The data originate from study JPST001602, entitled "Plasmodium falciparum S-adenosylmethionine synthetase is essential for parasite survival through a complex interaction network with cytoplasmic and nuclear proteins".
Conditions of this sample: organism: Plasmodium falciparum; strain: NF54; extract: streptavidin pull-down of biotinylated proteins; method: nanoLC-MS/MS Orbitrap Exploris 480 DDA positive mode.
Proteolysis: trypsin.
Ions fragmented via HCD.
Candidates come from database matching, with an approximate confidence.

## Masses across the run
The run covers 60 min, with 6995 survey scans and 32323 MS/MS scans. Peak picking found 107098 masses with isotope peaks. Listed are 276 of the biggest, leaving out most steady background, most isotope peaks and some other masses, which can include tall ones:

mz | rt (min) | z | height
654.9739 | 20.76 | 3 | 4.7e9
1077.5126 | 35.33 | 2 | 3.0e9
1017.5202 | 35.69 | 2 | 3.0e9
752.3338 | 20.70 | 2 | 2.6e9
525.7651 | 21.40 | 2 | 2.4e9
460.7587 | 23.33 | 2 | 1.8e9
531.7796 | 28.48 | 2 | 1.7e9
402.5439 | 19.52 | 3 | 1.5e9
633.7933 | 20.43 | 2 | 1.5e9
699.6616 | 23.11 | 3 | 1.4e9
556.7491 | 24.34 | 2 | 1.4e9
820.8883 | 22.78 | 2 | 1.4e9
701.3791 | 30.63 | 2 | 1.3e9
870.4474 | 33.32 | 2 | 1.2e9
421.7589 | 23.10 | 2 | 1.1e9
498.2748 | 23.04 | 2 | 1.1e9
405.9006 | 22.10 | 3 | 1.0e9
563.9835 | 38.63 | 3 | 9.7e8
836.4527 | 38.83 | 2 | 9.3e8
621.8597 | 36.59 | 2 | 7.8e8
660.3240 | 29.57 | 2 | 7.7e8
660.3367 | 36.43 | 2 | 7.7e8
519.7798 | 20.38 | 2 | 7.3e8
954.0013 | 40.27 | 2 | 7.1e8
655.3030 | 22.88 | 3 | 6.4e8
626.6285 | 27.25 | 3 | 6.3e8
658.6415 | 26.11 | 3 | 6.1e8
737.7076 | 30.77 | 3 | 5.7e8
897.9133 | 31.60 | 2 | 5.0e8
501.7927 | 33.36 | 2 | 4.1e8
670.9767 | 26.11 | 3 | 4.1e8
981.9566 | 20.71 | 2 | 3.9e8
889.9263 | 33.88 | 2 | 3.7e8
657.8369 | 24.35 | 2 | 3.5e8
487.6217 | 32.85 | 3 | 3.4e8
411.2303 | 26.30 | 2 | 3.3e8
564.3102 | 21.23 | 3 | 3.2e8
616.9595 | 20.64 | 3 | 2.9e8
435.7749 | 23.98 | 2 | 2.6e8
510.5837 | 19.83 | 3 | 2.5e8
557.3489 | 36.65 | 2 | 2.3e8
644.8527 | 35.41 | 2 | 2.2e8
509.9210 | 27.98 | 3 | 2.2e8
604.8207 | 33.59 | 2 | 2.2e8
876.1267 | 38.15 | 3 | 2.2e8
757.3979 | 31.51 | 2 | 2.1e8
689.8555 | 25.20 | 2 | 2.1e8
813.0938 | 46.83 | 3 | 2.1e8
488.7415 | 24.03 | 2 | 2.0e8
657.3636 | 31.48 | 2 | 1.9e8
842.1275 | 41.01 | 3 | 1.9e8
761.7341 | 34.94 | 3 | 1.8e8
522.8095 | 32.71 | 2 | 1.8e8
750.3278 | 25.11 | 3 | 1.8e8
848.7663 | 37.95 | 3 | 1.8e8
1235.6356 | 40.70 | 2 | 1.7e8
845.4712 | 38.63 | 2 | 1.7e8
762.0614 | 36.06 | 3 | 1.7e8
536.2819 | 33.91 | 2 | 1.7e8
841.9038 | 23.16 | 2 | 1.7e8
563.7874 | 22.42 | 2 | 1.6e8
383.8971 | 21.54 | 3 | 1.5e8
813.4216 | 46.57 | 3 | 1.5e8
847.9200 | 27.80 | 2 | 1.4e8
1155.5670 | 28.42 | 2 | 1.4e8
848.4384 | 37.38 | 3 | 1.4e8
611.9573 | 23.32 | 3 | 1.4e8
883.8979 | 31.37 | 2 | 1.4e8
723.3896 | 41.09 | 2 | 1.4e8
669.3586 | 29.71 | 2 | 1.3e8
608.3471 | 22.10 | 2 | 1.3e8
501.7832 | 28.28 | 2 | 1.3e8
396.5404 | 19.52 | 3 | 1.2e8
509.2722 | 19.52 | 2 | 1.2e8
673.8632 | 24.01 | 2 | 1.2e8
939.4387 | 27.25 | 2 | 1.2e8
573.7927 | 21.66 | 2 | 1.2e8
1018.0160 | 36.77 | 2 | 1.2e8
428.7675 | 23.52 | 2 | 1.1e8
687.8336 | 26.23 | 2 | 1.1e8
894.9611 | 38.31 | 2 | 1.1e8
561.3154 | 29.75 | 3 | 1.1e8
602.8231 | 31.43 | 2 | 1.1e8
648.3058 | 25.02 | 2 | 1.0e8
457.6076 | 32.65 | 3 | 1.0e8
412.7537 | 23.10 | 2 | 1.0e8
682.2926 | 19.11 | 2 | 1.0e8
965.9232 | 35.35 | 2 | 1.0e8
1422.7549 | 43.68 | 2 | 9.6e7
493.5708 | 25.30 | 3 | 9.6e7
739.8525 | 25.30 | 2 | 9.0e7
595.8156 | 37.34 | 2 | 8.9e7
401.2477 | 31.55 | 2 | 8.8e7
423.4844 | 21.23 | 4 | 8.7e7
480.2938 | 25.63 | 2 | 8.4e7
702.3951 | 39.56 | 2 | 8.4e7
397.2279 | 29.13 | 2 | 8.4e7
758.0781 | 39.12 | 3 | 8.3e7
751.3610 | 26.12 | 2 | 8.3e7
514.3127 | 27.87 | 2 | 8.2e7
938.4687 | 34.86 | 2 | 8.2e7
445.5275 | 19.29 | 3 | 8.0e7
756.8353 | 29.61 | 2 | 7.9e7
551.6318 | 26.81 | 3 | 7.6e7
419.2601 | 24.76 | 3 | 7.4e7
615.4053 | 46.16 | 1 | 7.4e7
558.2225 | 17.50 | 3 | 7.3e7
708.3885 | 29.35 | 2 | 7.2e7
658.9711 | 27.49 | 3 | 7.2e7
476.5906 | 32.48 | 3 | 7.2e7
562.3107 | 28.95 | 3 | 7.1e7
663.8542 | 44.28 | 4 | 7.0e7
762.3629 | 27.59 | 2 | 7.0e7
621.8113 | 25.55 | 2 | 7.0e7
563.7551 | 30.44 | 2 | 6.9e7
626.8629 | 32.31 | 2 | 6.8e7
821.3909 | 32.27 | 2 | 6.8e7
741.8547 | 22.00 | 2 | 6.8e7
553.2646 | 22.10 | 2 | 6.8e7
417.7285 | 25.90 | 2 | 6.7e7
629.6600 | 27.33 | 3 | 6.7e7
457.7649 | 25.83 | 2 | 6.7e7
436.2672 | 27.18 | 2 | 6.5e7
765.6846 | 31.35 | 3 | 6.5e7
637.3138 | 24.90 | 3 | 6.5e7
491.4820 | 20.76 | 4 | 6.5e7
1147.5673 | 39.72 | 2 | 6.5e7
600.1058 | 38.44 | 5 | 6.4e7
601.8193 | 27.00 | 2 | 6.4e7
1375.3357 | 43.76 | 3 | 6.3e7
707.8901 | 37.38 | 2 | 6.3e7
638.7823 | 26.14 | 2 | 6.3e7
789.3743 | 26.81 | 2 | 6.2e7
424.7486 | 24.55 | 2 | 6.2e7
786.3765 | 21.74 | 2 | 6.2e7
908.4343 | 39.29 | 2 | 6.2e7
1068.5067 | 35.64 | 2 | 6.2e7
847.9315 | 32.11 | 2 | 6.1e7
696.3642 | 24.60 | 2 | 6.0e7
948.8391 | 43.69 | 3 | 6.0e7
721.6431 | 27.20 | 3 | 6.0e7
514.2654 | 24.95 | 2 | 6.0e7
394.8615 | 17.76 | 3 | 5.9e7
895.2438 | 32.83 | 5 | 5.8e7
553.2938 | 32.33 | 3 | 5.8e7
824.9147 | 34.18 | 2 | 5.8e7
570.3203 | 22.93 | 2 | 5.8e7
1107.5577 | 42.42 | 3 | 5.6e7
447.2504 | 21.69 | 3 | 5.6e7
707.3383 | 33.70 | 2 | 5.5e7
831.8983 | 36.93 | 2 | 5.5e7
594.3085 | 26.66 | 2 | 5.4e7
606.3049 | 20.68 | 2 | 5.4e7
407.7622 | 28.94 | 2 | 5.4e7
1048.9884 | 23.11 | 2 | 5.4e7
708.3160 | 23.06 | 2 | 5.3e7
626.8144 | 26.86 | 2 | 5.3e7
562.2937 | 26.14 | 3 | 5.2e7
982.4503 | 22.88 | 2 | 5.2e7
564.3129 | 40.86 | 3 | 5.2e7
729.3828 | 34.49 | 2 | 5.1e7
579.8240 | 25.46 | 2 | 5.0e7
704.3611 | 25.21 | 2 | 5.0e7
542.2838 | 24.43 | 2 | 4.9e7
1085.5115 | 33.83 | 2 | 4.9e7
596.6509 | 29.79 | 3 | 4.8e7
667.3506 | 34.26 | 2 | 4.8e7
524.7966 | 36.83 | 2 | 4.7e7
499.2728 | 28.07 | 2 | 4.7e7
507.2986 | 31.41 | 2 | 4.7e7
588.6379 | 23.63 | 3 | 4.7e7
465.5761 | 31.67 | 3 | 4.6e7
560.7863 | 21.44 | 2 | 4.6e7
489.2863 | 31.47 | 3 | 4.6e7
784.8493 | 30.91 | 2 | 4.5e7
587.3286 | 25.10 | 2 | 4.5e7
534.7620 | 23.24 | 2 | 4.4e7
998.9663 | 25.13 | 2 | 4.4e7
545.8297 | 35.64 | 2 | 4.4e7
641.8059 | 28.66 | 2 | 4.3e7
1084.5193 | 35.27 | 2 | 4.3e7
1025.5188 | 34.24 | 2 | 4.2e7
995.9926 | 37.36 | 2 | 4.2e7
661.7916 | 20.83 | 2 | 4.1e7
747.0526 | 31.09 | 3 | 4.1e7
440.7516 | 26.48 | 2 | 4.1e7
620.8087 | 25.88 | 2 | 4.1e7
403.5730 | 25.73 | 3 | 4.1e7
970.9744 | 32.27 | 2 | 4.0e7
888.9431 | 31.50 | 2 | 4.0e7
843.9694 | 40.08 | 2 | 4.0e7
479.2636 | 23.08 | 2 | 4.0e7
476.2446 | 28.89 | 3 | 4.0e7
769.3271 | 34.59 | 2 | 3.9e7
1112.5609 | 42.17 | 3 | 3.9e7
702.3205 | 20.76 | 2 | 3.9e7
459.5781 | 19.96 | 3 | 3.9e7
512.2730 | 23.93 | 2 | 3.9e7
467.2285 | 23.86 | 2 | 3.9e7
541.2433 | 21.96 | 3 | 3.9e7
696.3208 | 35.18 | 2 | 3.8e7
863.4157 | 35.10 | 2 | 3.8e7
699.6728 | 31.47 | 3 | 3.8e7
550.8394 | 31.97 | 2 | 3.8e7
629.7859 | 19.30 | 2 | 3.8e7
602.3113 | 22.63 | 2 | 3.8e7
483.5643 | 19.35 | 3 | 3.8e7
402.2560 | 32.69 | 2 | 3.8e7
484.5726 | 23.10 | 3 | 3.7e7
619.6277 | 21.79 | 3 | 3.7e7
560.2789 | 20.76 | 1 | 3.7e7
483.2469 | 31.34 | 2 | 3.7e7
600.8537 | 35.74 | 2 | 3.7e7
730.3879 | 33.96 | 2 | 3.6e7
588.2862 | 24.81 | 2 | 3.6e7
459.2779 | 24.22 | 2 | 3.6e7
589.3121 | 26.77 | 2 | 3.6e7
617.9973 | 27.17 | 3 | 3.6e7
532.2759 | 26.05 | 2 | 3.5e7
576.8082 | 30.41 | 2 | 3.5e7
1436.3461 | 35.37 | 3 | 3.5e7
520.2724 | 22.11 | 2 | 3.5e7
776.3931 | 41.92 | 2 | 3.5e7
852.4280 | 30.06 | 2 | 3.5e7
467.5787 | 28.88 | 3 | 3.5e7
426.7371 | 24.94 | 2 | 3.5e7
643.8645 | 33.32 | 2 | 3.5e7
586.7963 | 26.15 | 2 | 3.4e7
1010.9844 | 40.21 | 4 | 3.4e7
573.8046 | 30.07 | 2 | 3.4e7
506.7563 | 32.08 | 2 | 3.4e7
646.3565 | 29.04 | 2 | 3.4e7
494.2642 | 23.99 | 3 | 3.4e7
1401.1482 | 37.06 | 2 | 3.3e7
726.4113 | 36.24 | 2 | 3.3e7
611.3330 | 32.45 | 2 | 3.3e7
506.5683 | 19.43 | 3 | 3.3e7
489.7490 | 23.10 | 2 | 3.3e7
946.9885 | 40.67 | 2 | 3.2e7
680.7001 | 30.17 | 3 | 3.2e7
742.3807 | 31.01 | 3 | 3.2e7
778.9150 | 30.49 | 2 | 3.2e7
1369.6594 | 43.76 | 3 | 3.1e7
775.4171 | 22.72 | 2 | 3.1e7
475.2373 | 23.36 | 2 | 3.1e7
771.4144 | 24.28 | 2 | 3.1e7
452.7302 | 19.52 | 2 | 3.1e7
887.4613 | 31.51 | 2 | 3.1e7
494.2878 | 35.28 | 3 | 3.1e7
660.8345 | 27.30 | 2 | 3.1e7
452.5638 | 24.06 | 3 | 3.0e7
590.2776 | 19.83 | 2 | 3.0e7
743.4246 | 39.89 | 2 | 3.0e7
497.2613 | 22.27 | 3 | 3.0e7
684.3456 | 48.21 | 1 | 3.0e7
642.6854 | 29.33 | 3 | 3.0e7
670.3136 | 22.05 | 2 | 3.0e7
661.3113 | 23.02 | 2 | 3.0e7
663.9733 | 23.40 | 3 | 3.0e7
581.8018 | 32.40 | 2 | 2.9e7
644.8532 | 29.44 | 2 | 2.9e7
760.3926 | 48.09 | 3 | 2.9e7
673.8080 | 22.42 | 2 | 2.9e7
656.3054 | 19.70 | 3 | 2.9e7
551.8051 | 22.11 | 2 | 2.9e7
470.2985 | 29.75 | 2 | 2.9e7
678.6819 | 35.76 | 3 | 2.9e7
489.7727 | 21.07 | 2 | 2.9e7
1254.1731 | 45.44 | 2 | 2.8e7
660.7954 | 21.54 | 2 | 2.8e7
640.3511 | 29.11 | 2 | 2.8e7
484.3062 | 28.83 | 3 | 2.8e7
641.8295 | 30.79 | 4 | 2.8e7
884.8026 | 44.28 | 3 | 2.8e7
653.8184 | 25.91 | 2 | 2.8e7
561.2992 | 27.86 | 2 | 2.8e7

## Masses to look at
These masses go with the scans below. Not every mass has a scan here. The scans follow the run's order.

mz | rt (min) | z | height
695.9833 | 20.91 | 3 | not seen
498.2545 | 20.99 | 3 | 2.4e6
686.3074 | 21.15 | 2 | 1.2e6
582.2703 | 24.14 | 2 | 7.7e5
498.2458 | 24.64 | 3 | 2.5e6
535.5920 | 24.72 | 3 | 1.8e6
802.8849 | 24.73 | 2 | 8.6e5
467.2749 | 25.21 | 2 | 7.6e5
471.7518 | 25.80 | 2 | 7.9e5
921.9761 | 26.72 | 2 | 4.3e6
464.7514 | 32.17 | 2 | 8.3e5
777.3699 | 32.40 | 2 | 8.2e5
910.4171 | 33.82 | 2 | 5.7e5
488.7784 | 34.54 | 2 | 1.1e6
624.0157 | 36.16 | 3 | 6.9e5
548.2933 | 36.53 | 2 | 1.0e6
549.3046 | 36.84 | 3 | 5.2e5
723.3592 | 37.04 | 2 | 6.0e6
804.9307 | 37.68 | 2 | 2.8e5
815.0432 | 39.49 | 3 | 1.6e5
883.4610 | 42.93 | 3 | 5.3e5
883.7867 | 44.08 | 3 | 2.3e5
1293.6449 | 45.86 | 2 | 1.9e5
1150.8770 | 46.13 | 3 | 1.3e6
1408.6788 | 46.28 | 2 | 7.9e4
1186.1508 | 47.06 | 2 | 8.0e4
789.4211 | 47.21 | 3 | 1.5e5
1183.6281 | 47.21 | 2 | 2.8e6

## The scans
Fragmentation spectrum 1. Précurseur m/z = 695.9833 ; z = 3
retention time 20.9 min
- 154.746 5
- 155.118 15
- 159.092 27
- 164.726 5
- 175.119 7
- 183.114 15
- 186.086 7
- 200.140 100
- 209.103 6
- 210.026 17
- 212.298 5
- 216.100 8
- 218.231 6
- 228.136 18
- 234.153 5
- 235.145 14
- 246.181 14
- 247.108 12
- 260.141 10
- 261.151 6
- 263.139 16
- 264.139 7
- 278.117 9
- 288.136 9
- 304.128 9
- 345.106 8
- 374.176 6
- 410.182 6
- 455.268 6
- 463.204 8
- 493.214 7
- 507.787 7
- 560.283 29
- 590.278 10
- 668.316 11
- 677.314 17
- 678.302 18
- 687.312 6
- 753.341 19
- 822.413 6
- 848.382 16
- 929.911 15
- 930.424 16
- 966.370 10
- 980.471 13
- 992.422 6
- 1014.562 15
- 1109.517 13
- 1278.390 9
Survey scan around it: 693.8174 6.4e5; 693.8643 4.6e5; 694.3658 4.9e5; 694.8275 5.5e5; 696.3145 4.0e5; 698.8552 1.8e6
Possible identities:
- NIYNDDNKENIYNDDVK (0.90)
Matched peaks: 246.181 y2, 590.278 y5, 753.341 y6, 980.471 y8, 1109.517 y9, 848.382 y14++, 929.911 y15++, 228.136 b2, 374.176 b3-NH3, 200.140 a2, 345.106 internal NDD

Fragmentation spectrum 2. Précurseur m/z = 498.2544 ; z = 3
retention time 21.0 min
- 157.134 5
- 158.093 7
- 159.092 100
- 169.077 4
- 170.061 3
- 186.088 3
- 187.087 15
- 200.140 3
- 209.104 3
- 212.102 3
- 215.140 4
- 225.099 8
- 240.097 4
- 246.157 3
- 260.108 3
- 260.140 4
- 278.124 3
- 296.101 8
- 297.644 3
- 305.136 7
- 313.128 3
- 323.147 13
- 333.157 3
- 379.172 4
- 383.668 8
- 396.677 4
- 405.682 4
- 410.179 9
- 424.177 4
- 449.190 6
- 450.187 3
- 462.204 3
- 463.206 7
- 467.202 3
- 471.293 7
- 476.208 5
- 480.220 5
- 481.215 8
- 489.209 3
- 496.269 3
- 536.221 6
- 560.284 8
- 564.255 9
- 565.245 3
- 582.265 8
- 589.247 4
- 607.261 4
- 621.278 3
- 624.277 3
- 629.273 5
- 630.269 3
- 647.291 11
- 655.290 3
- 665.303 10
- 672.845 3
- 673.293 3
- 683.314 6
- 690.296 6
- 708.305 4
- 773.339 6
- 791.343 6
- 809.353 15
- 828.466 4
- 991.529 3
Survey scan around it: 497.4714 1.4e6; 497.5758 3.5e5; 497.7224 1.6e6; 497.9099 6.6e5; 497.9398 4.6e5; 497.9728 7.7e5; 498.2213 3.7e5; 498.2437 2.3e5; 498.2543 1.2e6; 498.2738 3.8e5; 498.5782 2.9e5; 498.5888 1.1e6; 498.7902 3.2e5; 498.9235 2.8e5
Possible identities:
- MQELYNDKPNLK (0.90)
Matched peaks: 471.293 y4, 828.466 y7, 991.529 y8, 496.269 y8++, 260.108 b2, 665.303 b5, 672.845 y11-NH3++, 647.291 b5-H2O

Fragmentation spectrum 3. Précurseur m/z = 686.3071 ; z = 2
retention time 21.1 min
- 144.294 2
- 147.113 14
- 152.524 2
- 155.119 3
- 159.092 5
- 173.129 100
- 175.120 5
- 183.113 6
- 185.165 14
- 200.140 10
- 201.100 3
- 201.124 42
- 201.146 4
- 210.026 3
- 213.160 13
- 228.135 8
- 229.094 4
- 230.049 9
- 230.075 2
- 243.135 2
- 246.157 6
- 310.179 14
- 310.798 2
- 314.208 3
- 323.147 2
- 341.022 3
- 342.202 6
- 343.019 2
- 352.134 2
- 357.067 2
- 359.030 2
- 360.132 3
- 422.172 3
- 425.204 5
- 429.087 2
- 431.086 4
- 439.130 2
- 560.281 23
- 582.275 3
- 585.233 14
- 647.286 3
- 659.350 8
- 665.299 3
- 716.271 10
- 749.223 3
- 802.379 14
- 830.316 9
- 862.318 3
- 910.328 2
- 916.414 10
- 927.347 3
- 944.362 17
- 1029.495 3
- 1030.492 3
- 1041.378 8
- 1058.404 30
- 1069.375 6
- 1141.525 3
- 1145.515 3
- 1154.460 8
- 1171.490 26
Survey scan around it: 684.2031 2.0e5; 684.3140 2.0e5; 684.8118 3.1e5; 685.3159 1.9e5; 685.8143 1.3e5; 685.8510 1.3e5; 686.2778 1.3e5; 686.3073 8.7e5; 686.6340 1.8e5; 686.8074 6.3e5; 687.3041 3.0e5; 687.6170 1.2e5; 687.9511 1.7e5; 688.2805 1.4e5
Possible identities:
- TVLNNNMC(cam)DYK (0.99)
Matched peaks: 147.113 y1, 310.179 y2, 425.204 y3, 585.233 y4, 716.271 y5, 830.316 y6, 944.362 y7, 1058.404 y8, 1171.490 y9, 201.124 b2, 314.208 b3, 1041.378 y8-NH3, 1154.460 y9-NH3, 183.113 b2-H2O, 173.129 a2, 185.165 internal VL-CO, 200.140 internal LN-CO, 201.100 internal NN-CO, 213.160 internal VL, 228.135 internal LN, 229.094 internal NN, 360.132 internal NNM, 439.130 internal C(cam)DY

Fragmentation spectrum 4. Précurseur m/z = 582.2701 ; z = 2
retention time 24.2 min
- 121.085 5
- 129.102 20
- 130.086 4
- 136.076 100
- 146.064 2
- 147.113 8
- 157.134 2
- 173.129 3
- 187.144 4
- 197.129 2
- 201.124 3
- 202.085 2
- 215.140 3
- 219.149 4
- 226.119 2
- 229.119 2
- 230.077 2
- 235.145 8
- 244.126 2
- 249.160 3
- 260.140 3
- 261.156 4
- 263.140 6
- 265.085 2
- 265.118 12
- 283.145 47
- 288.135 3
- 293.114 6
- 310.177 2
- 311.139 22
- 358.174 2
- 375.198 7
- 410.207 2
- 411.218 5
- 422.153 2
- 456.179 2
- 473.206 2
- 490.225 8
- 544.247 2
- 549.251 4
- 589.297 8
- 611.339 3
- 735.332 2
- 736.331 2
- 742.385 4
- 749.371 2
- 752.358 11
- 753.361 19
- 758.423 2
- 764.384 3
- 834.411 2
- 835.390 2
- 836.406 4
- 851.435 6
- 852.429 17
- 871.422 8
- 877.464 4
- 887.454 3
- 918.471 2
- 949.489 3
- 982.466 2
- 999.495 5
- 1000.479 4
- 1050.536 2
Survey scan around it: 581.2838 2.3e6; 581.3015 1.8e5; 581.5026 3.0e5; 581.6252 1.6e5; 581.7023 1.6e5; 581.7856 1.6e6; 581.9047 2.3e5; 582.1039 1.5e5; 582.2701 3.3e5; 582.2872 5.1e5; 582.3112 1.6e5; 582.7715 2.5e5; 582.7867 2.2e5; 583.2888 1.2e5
Possible identities:
- YEEMSLTYK (0.99)
Matched peaks: 147.113 y1, 310.177 y2, 411.218 y3, 611.339 y5, 742.385 y6, 871.422 y7, 1000.479 y8, 293.114 b2, 422.153 b3, 129.102 y1-H2O, 130.086 y1-NH3, 982.466 y8-H2O, 265.118 a2, 136.076 immonium Y
Looks chimeric with: YFVYVDNNK, 2+, precursor 581.28. Ions: 261.156 y2, 311.139 b2, 375.198 y3, 410.207 b3, 490.225 y4, 589.297 y5, 752.358 y6

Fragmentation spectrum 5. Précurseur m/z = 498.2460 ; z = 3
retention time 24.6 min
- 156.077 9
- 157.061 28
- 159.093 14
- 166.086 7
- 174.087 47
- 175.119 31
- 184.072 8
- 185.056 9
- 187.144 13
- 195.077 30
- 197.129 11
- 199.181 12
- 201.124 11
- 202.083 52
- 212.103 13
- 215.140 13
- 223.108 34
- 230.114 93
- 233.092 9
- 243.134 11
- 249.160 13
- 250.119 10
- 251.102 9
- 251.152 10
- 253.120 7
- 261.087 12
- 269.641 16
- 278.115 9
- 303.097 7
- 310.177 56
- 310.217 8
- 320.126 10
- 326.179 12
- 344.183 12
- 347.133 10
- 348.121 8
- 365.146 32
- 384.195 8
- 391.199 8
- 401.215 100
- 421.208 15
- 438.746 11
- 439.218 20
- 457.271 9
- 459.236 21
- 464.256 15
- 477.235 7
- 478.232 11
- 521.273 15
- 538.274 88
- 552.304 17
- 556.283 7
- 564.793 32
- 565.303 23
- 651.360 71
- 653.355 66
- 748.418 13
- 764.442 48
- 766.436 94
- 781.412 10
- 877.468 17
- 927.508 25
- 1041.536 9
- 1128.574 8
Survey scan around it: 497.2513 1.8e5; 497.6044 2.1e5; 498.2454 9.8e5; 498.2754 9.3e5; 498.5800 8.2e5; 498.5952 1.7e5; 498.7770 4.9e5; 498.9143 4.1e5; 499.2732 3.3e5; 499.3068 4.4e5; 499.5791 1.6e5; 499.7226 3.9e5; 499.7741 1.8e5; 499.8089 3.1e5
Possible identities:
- NSYSNYLLHPER (0.99)
Matched peaks: 175.119 y1, 401.215 y3, 538.274 y4, 269.641 y4++, 651.360 y5, 326.179 y5++, 764.442 y6, 927.508 y7, 464.256 y7++, 1041.536 y8, 521.273 y8++, 1128.574 y9, 564.793 y9++, 202.083 b2, 365.146 b3, 556.283 y9-NH3++, 184.072 b2-H2O, 185.056 b2-NH3, 347.133 b3-H2O, 348.121 b3-NH3, 174.087 a2, 223.108 internal SY-CO, 233.092 internal SY-H2O, 250.119 internal NY-CO, 251.102 internal SY, 251.152 internal LH, 278.115 internal NY, 391.199 internal NYL, 478.232 internal SNYL
Looks chimeric with: TQITIEYK, 2+, precursor 498.28. Ions: 230.114 b2, 310.177 y2, 439.218 y3, 552.304 y4, 653.355 y5, 766.436 y6

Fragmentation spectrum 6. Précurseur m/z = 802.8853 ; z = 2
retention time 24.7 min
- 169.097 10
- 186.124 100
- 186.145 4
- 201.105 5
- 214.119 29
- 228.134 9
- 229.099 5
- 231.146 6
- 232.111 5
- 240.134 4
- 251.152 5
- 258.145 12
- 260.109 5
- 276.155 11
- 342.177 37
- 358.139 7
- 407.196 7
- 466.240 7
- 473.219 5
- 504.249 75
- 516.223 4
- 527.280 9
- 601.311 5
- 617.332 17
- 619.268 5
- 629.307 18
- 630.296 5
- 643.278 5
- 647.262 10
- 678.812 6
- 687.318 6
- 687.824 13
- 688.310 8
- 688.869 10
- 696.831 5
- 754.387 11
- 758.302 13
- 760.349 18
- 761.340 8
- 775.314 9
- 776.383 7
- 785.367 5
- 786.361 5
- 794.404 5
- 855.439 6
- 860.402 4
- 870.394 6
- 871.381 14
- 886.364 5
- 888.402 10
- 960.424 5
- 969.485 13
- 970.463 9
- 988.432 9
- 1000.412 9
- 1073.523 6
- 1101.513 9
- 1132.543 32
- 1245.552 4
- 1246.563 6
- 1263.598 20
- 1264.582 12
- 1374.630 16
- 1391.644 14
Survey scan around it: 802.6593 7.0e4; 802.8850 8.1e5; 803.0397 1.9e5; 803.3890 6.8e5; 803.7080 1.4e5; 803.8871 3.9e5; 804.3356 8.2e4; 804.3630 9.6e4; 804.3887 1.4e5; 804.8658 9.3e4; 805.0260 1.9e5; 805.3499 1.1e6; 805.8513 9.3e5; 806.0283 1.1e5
Possible identities:
- NVQMYNTHLPMEK (0.99)
Matched peaks: 276.155 y2, 407.196 y3, 504.249 y4, 617.332 y5, 754.387 y6, 855.439 y7, 969.485 y8, 1132.543 y9, 1263.598 y10, 1391.644 y11, 214.119 b2, 342.177 b3, 473.219 b4, 988.432 b8, 1101.513 b9, 258.145 y2-H2O, 1246.563 y10-NH3, 1374.630 y11-NH3, 687.318 y11-H2O++, 186.124 a2, 1073.523 a9, 201.105 internal PM-CO, 228.134 internal VQ, 229.099 internal PM, 232.111 internal QM-CO, 251.152 internal HL, 260.109 internal QM, 466.240 internal NTHL, 516.223 internal YNTH

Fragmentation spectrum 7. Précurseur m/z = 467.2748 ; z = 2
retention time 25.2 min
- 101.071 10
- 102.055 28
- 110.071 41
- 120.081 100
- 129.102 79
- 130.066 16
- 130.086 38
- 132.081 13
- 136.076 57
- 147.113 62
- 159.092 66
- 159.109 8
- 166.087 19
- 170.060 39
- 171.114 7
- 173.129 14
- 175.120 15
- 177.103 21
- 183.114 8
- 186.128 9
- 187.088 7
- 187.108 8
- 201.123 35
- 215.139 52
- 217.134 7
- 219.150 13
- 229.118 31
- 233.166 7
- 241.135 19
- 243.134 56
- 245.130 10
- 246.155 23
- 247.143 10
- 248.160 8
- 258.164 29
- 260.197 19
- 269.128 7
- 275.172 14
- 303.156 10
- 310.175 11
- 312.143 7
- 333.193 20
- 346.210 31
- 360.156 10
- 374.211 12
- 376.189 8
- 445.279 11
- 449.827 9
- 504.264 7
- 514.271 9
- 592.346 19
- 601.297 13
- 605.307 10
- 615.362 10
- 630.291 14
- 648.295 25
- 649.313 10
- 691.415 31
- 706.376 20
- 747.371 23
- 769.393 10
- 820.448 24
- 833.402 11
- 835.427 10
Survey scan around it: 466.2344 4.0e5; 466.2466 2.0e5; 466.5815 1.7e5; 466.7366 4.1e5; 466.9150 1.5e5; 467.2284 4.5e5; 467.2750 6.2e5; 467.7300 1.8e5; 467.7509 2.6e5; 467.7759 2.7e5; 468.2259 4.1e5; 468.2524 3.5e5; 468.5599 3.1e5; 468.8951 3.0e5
Possible identities:
- IEVFVAQK (0.99)
Matched peaks: 147.113 y1, 275.172 y2, 346.210 y3, 445.279 y4, 592.346 y5, 691.415 y6, 243.134 b2, 129.102 y1-H2O, 130.086 y1-NH3, 215.139 a2, 376.189 internal EVF, 101.071 immonium Q, 102.055 immonium E, 120.081 immonium F

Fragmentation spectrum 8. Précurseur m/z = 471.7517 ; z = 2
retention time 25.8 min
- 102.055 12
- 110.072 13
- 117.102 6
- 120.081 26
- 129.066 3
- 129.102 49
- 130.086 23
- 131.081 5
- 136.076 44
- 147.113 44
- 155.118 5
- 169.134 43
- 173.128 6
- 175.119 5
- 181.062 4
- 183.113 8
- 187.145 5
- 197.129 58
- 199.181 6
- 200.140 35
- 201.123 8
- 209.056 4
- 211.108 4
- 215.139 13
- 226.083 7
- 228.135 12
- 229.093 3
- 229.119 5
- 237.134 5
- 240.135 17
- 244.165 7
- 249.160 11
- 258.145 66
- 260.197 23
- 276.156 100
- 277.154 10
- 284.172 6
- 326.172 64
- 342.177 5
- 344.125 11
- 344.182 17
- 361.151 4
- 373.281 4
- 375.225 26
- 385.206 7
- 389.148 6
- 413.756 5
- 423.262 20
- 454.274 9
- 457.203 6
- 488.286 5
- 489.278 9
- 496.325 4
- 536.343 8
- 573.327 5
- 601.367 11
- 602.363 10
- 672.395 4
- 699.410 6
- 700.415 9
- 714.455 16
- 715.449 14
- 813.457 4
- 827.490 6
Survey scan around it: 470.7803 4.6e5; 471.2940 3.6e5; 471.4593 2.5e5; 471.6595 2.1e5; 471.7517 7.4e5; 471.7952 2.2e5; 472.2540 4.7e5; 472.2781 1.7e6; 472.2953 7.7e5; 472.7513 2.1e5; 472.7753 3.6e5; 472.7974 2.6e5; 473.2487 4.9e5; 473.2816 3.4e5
Possible identities:
- ENYLYLK (0.95)
Matched peaks: 147.113 y1, 260.197 y2, 423.262 y3, 536.343 y4, 699.410 y5, 813.457 y6, 129.102 y1-H2O, 130.086 y1-NH3, 226.083 b2-H2O, 389.148 b3-H2O, 102.055 a1, 136.076 immonium Y

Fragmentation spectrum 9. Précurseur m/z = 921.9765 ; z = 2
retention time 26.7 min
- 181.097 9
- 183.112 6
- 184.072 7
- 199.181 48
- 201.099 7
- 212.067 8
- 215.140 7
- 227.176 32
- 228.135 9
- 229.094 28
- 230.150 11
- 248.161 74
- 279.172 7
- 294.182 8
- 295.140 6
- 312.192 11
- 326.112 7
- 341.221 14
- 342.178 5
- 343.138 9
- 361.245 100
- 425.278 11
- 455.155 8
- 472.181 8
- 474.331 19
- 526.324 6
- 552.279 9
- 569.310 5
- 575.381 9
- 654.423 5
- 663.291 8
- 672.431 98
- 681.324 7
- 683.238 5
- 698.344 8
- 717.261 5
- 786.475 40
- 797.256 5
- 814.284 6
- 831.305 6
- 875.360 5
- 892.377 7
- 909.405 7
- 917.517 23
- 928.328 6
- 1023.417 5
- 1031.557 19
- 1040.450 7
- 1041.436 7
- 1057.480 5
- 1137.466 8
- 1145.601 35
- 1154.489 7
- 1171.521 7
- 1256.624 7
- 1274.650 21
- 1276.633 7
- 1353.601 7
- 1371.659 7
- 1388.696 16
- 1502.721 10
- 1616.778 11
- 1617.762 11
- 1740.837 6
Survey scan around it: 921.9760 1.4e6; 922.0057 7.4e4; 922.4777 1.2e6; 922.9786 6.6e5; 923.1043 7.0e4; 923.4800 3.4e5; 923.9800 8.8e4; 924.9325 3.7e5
Possible identities:
- ILNNNENNMNPTIITK (0.99)
Matched peaks: 248.161 y2, 361.245 y3, 474.331 y4, 575.381 y5, 672.431 y6, 786.475 y7, 917.517 y8, 1031.557 y9, 1145.601 y10, 1274.650 y11, 1388.696 y12, 1502.721 y13, 1616.778 y14, 227.176 b2, 341.221 b3, 569.310 b5, 698.344 b6, 1057.480 b9, 1171.521 b10, 230.150 y2-H2O, 654.423 y6-H2O, 1256.624 y11-H2O, 1371.659 y12-NH3, 552.279 b5-NH3, 681.324 b6-NH3, 909.405 b8-NH3, 1040.450 b9-NH3, 1154.489 b10-NH3, 199.181 a2, 201.099 internal NN-CO, 215.140 internal TI, 228.135 internal LN, 229.094 internal NN, 294.182 internal PTI-H2O, 312.192 internal PTI, 342.178 internal LNN, 343.138 internal NNN, 425.278 internal PTII, 472.181 internal NNNE, 526.324 internal PTIIT

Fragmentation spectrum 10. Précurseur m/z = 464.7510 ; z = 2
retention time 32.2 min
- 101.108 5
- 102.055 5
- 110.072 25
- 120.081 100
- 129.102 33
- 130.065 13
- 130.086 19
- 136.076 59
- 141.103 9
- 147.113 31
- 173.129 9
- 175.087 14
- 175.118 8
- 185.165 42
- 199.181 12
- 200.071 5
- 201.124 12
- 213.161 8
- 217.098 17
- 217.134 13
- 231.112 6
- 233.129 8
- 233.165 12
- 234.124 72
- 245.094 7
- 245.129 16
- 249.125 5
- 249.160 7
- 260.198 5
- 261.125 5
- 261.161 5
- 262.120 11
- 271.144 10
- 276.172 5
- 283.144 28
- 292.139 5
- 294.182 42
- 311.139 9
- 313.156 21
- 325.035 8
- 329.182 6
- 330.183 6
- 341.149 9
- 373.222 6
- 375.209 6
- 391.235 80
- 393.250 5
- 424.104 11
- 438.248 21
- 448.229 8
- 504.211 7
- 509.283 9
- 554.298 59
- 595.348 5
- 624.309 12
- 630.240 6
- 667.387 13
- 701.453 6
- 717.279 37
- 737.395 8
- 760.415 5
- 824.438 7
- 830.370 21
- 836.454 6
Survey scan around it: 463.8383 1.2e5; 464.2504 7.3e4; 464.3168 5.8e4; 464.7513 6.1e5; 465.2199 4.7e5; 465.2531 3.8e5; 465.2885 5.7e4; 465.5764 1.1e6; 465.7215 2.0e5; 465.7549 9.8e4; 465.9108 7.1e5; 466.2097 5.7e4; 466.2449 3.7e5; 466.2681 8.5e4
Possible identities:
- NFIYPFK (0.98)
Matched peaks: 147.113 y1, 294.182 y2, 391.235 y3, 554.298 y4, 667.387 y5, 262.120 b2, 375.209 b3, 129.102 y1-H2O, 130.086 y1-NH3, 276.172 y2-H2O, 373.222 y3-H2O, 245.094 b2-NH3, 234.124 a2, 217.134 internal PF-CO, 233.129 internal YP-CO, 233.165 internal FI-CO, 245.129 internal PF, 261.125 internal YP, 261.161 internal FI, 101.108 immonium K, 120.081 immonium F, 136.076 immonium Y
Looks chimeric with: YFFTVIDAPGHK, 3+, precursor 465.58. Ions: 311.139 b2, 438.248 y4, 509.283 y5, 624.309 y6, 737.395 y7

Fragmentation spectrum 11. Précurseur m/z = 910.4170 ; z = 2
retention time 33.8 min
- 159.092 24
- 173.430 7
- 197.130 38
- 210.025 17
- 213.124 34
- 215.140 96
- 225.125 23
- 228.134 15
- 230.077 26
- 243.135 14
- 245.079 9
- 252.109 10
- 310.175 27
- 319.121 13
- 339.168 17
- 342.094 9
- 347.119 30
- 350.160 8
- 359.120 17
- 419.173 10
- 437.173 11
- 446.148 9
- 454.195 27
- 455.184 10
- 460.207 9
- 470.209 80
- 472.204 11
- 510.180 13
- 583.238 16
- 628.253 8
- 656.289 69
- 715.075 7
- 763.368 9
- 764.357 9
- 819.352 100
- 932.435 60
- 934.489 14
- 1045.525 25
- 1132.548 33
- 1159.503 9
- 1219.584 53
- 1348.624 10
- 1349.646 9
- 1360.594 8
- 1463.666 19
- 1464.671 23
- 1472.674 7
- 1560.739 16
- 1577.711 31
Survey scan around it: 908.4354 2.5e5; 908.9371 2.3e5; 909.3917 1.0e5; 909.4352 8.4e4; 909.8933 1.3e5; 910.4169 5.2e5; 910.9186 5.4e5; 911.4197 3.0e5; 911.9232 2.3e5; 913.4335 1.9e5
Possible identities:
- EINDESSLIYWC(cam)YK (0.99)
Matched peaks: 310.175 y2, 470.209 y3, 656.289 y4, 819.352 y5, 932.435 y6, 1045.525 y7, 1132.548 y8, 1219.584 y9, 1348.624 y10, 1463.666 y11, 1577.711 y12, 243.135 b2, 472.204 b4, 225.125 b2-H2O, 339.168 b3-H2O, 454.195 b4-H2O, 455.184 b4-NH3, 583.238 b5-H2O, 215.140 a2, 228.134 internal IN, 230.077 internal ND, 245.079 internal DE, 319.121 internal WC(cam)-CO, 347.119 internal WC(cam), 359.120 internal NDE, 510.180 internal YWC(cam), 159.092 immonium W, 1464.671 y11 13C

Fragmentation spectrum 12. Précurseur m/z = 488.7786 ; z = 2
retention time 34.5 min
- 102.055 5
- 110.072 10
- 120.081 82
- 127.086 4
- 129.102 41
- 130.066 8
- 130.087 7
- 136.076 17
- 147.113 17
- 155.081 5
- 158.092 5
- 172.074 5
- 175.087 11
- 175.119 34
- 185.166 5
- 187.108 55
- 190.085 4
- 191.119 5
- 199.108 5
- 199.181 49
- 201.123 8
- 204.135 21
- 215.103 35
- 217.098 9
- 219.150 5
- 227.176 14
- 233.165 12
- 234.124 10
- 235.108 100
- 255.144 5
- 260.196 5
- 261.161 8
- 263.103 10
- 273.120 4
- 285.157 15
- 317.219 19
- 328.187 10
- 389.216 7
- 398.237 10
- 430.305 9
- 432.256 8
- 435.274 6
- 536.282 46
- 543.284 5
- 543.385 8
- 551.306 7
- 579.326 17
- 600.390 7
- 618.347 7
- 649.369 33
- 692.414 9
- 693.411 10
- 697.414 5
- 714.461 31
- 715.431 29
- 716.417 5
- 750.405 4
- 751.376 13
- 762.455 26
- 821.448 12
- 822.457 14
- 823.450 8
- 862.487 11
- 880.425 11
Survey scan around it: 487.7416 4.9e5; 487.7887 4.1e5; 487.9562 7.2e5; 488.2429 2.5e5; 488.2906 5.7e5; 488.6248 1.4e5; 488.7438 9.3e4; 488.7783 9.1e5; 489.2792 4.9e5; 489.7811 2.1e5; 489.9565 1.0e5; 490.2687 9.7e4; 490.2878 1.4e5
Possible identities:
- DVLLFVDR (0.99)
Matched peaks: 175.119 y1, 389.216 y3, 536.282 y4, 649.369 y5, 762.455 y6, 215.103 b2, 328.187 b3, 158.092 y1-NH3, 273.120 y2-NH3, 187.108 a2, 120.081 immonium F
Looks chimeric with: LIIGDKEIFGISR, 3+, precursor 487.62. Ions: 227.176 b2, 432.256 y4, 579.326 y5, 692.414 y6, 821.448 y7

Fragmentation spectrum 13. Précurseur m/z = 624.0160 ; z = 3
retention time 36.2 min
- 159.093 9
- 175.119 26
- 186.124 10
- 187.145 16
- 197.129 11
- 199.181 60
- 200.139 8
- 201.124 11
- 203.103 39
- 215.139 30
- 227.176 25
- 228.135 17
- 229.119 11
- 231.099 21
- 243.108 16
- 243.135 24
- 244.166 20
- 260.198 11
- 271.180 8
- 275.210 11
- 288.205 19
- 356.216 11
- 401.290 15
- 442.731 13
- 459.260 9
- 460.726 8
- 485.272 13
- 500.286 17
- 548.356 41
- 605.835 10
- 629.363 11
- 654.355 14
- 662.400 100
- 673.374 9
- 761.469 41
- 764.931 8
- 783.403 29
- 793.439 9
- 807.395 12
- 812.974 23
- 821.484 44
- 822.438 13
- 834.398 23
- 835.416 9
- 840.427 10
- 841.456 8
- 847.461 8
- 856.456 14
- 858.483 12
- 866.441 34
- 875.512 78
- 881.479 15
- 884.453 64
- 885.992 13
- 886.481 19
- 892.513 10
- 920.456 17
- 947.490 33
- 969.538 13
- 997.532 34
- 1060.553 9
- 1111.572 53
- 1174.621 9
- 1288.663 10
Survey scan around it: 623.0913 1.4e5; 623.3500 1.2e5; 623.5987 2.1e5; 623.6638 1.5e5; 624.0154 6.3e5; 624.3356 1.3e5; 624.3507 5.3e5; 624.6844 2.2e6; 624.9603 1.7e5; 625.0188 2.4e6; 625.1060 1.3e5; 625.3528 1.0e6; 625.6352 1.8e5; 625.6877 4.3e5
Possible identities:
- IIEILNNIINNSEDKK (0.99)
Matched peaks: 275.210 y2, 834.398 y7, 947.490 y8, 1060.553 y9, 1174.621 y10, 1288.663 y11, 822.438 y14++, 227.176 b2, 356.216 b3, 793.439 b7-NH3, 199.181 a2
Looks chimeric with: TELRPGETLNVNFLLR, 3+, precursor 624.68. Ions: 175.119 y1, 231.099 b2, 288.205 y2, 401.290 y3, 500.286 b4, 548.356 y4, 662.400 y5, 761.469 y6, 783.403 b7, 875.512 y7, 884.453 b8, 997.532 b9

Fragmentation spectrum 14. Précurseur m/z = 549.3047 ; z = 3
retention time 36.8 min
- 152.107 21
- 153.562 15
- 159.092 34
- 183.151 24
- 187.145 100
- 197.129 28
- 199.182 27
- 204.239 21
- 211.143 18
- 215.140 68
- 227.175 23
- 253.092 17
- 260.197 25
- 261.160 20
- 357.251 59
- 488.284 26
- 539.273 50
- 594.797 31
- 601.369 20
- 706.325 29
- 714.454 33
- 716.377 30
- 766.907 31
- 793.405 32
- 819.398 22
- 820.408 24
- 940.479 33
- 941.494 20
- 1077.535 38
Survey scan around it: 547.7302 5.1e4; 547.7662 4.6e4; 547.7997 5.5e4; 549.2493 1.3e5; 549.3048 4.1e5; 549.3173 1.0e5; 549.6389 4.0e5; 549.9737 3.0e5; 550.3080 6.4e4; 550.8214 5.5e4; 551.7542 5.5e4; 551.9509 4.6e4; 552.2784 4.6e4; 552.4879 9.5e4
Possible identities:
- LTLLQHFDSSFPIK (0.99)
Matched peaks: 260.197 y2, 357.251 y3, 793.405 y7, 940.479 y8, 1077.535 y9, 539.273 y9++, 716.377 y12++, 766.907 y13++, 215.140 b2, 594.797 y10-NH3++, 197.129 b2-H2O, 187.145 a2, 183.151 internal PI-CO, 199.182 internal LL-CO, 211.143 internal PI, 227.175 internal LL

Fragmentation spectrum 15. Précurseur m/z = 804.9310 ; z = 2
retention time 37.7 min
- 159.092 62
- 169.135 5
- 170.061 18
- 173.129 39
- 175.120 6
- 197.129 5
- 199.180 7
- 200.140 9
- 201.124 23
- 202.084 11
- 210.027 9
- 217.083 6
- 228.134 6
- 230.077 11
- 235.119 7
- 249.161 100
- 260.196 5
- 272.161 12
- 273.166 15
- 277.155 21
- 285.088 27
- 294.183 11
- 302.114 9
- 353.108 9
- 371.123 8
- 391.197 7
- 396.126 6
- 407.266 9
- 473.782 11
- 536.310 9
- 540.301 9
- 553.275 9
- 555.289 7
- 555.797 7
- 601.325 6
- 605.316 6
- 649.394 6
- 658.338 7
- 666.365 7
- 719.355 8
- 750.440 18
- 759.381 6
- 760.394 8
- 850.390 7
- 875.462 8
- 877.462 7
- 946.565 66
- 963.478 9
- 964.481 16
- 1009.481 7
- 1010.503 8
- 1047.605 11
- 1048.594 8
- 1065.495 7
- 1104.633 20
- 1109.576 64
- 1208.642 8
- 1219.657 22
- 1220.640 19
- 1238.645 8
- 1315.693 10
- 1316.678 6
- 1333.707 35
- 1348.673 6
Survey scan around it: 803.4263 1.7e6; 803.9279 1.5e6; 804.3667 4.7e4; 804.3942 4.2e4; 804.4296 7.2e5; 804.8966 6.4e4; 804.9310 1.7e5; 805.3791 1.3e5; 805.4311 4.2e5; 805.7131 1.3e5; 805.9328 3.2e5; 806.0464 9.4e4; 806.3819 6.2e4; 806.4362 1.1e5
Possible identities:
- YINNGTPVTLELFK (0.90)
Matched peaks: 294.183 y2, 407.266 y3, 536.310 y4, 649.394 y5, 750.440 y6, 946.565 y8, 473.782 y8++, 1047.605 y9, 1104.633 y10, 277.155 b2, 391.197 b3, 1315.693 b12, 601.325 y11-NH3++, 249.161 a2, 540.301 internal PVTLE

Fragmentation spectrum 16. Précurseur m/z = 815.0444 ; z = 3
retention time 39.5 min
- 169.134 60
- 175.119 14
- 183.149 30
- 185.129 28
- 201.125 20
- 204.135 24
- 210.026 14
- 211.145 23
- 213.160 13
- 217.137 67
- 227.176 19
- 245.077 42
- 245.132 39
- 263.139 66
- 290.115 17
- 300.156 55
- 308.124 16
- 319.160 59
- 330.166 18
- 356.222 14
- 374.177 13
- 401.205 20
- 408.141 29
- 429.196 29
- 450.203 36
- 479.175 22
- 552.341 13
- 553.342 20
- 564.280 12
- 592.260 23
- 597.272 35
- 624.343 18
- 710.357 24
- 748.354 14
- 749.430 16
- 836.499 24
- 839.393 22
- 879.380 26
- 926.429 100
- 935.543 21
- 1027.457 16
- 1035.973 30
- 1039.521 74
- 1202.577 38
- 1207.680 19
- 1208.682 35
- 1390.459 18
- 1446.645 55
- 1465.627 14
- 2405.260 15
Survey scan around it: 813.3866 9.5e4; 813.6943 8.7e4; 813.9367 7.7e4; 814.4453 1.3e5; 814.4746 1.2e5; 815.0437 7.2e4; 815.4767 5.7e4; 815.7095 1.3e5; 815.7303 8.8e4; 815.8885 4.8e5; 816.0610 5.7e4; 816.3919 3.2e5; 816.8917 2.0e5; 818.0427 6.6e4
Possible identities: no reliable match

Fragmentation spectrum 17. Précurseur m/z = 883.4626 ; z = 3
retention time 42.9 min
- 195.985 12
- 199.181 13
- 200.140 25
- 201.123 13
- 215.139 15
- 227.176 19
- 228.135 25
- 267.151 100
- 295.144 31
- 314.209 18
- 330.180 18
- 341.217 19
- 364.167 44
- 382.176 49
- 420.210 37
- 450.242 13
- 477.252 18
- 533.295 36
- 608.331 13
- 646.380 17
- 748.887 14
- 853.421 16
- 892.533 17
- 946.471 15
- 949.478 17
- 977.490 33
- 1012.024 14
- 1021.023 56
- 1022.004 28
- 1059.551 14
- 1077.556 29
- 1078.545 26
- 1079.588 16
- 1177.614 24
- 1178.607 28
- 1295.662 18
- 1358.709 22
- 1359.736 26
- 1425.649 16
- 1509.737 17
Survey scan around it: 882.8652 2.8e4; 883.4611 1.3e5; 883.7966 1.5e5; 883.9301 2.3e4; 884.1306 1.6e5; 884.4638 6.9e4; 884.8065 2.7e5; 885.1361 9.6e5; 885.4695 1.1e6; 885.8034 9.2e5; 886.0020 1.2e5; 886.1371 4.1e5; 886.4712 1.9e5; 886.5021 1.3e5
Possible identities:
- FFSLLSGSLNSHGLELNADILGTDK (0.90)
Matched peaks: 420.210 y4, 533.295 y5, 267.151 y5++, 646.380 y6, 946.471 y9, 1059.551 y10, 1358.709 y13, 977.490 y19++, 1021.023 y20++, 1077.556 y21++, 1177.614 y23++, 295.144 b2, 382.176 b3, 1012.024 y20-H2O++, 364.167 b3-H2O, 477.252 b4-H2O, 199.181 internal LL-CO, 200.140 internal LN-CO, 201.123 internal SL, 227.176 internal LL, 228.135 internal LN, 314.209 internal SLL

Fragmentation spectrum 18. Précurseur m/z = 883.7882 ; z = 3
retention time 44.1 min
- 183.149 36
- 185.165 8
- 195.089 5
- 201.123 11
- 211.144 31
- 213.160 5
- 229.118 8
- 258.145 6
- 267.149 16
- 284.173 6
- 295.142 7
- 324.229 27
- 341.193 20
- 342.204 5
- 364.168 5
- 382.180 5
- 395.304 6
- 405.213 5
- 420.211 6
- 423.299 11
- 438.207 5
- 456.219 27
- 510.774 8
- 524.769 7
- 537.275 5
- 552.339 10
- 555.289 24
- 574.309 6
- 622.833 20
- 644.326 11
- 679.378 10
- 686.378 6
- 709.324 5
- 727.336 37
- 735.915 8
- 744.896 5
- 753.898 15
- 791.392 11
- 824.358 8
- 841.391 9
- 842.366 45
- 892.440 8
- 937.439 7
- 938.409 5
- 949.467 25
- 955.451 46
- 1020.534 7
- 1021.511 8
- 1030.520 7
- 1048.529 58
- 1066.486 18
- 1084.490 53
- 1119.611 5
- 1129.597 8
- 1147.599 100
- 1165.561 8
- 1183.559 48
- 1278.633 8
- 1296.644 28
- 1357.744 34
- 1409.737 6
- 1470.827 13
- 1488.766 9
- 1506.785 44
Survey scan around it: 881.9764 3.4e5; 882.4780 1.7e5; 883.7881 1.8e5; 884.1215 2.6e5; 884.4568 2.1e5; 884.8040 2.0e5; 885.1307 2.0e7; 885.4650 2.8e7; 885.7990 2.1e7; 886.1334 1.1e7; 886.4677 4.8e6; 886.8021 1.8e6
Possible identities: none found

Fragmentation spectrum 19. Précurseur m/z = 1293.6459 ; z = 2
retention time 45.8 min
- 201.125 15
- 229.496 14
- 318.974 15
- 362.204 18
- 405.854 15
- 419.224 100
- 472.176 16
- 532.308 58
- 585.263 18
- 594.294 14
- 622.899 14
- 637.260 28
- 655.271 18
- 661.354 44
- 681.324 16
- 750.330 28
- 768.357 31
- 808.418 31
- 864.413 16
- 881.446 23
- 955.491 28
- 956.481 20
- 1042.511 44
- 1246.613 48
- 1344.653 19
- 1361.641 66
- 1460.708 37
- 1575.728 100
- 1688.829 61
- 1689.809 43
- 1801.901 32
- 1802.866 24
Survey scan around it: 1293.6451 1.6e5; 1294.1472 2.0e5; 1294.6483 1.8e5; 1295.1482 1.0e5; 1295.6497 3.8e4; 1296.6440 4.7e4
Possible identities:
- ISLGNGNELIDVDGFSFFEIGNTK (0.99)
Matched peaks: 362.204 y3, 419.224 y4, 532.308 y5, 661.354 y6, 808.418 y7, 955.491 y8, 1042.511 y9, 1246.613 y11, 1361.641 y12, 681.324 y12++, 1460.708 y13, 1575.728 y14, 1688.829 y15, 1801.901 y16, 201.125 b2, 768.357 b8-NH3, 881.446 b9-NH3

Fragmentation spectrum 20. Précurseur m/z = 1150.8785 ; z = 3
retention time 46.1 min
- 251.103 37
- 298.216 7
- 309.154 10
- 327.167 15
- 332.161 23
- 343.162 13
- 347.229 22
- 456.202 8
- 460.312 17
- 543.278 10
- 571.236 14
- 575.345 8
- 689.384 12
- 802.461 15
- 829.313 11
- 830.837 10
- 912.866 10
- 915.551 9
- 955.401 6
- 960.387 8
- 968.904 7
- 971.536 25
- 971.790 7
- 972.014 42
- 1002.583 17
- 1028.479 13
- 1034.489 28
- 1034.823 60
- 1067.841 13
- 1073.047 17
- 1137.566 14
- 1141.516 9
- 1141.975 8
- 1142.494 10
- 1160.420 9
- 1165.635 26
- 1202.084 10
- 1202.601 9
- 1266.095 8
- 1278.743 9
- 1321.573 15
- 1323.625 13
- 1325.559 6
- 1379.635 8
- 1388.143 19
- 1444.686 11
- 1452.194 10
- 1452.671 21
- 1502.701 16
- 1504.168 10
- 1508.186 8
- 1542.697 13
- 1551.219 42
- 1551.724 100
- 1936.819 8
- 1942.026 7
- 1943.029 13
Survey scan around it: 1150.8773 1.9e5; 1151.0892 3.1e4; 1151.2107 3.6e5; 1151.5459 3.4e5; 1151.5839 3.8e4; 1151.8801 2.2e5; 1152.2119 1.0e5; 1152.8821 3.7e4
Possible identities:
- YSVPTQEDEEESDTRENYIYSILNDIISK (0.99)
Matched peaks: 347.229 y3, 460.312 y4, 575.345 y5, 689.384 y6, 802.461 y7, 915.551 y8, 1002.583 y9, 1165.635 y10, 1278.743 y11, 1942.026 y16, 1323.625 y22++, 1388.143 y23++, 1502.701 y25++, 1551.219 y26++, 1034.489 y26+++, 251.103 b2, 1379.635 y23-NH3++, 1542.697 y26-NH3++, 332.161 b3-H2O, 309.154 internal PTQ-H2O, 327.167 internal PTQ, 343.162 internal LND, 571.236 internal PTQED, 1034.823 y26+++ 13C, 1551.724 y26++ 13C, 1943.029 y16 13C

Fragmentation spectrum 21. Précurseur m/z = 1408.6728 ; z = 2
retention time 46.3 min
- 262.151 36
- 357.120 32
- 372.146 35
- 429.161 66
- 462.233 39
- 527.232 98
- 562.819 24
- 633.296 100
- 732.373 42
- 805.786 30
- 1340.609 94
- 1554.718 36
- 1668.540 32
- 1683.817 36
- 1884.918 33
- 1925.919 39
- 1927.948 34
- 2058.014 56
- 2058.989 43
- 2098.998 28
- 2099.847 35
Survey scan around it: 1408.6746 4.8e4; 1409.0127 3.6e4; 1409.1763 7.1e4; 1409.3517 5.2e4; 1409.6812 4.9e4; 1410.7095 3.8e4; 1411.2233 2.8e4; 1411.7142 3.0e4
Possible identities: none found

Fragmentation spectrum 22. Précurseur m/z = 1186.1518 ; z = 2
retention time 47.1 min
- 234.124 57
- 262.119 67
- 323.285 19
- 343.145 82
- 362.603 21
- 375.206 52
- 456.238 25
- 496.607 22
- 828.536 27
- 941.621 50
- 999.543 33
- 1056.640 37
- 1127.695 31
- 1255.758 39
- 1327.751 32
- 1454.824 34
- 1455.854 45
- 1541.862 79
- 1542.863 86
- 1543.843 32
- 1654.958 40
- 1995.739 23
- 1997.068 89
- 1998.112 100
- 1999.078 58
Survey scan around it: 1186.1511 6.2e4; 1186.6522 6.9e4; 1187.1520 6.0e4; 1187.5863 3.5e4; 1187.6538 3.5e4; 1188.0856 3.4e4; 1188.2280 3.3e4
Possible identities:
- NFIPNMISGAAQADIGVLIISAR (0.90)
Matched peaks: 828.536 y8, 941.621 y9, 1056.640 y10, 1127.695 y11, 1255.758 y12, 1454.824 y15, 1541.862 y16, 1654.958 y17, 1997.068 y20, 262.119 b2, 375.206 b3, 234.124 a2, 343.145 internal PNM, 1542.863 y16 13C

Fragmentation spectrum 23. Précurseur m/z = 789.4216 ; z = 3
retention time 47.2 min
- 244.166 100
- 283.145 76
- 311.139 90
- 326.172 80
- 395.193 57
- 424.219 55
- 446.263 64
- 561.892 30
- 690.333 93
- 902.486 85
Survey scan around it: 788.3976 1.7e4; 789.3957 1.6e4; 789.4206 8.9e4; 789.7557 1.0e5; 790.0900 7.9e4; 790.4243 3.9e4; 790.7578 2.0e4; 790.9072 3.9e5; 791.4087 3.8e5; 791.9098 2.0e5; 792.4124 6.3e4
Possible identities:
- YFILSDSLPLDSLLVEDTTPK (0.90)
Matched peaks: 244.166 y2, 446.263 y4, 690.333 y6, 902.486 y8, 311.139 b2, 424.219 b3, 283.145 a2, 326.172 internal PLD

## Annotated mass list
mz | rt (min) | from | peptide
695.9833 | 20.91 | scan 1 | NIYNDDNKENIYNDDVK
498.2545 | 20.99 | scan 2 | MQELYNDKPNLK
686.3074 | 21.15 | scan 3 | TVLNNNMC(cam)DYK
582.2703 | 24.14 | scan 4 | YEEMSLTYK
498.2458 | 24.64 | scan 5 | NSYSNYLLHPER
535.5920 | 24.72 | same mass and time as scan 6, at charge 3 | NVQMYNTHLPMEK
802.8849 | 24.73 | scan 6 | NVQMYNTHLPMEK
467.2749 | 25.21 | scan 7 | IEVFVAQK
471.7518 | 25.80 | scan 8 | ENYLYLK
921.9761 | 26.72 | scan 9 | ILNNNENNMNPTIITK
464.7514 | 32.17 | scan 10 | NFIYPFK
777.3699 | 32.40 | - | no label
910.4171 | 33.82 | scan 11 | EINDESSLIYWC(cam)YK
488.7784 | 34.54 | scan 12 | DVLLFVDR
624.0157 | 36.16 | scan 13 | IIEILNNIINNSEDKK
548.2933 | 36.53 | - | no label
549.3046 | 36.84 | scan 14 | LTLLQHFDSSFPIK
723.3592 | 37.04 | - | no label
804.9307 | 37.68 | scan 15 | YINNGTPVTLELFK
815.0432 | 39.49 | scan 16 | no label
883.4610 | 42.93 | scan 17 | FFSLLSGSLNSHGLELNADILGTDK
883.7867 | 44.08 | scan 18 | no label
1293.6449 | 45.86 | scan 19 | ISLGNGNELIDVDGFSFFEIGNTK
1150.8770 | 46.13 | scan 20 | YSVPTQEDEEESDTRENYIYSILNDIISK
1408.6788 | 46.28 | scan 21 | no label
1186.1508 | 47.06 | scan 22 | NFIPNMISGAAQADIGVLIISAR
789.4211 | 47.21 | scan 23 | YFILSDSLPLDSLLVEDTTPK
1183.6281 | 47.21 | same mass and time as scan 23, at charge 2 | YFILSDSLPLDSLLVEDTTPK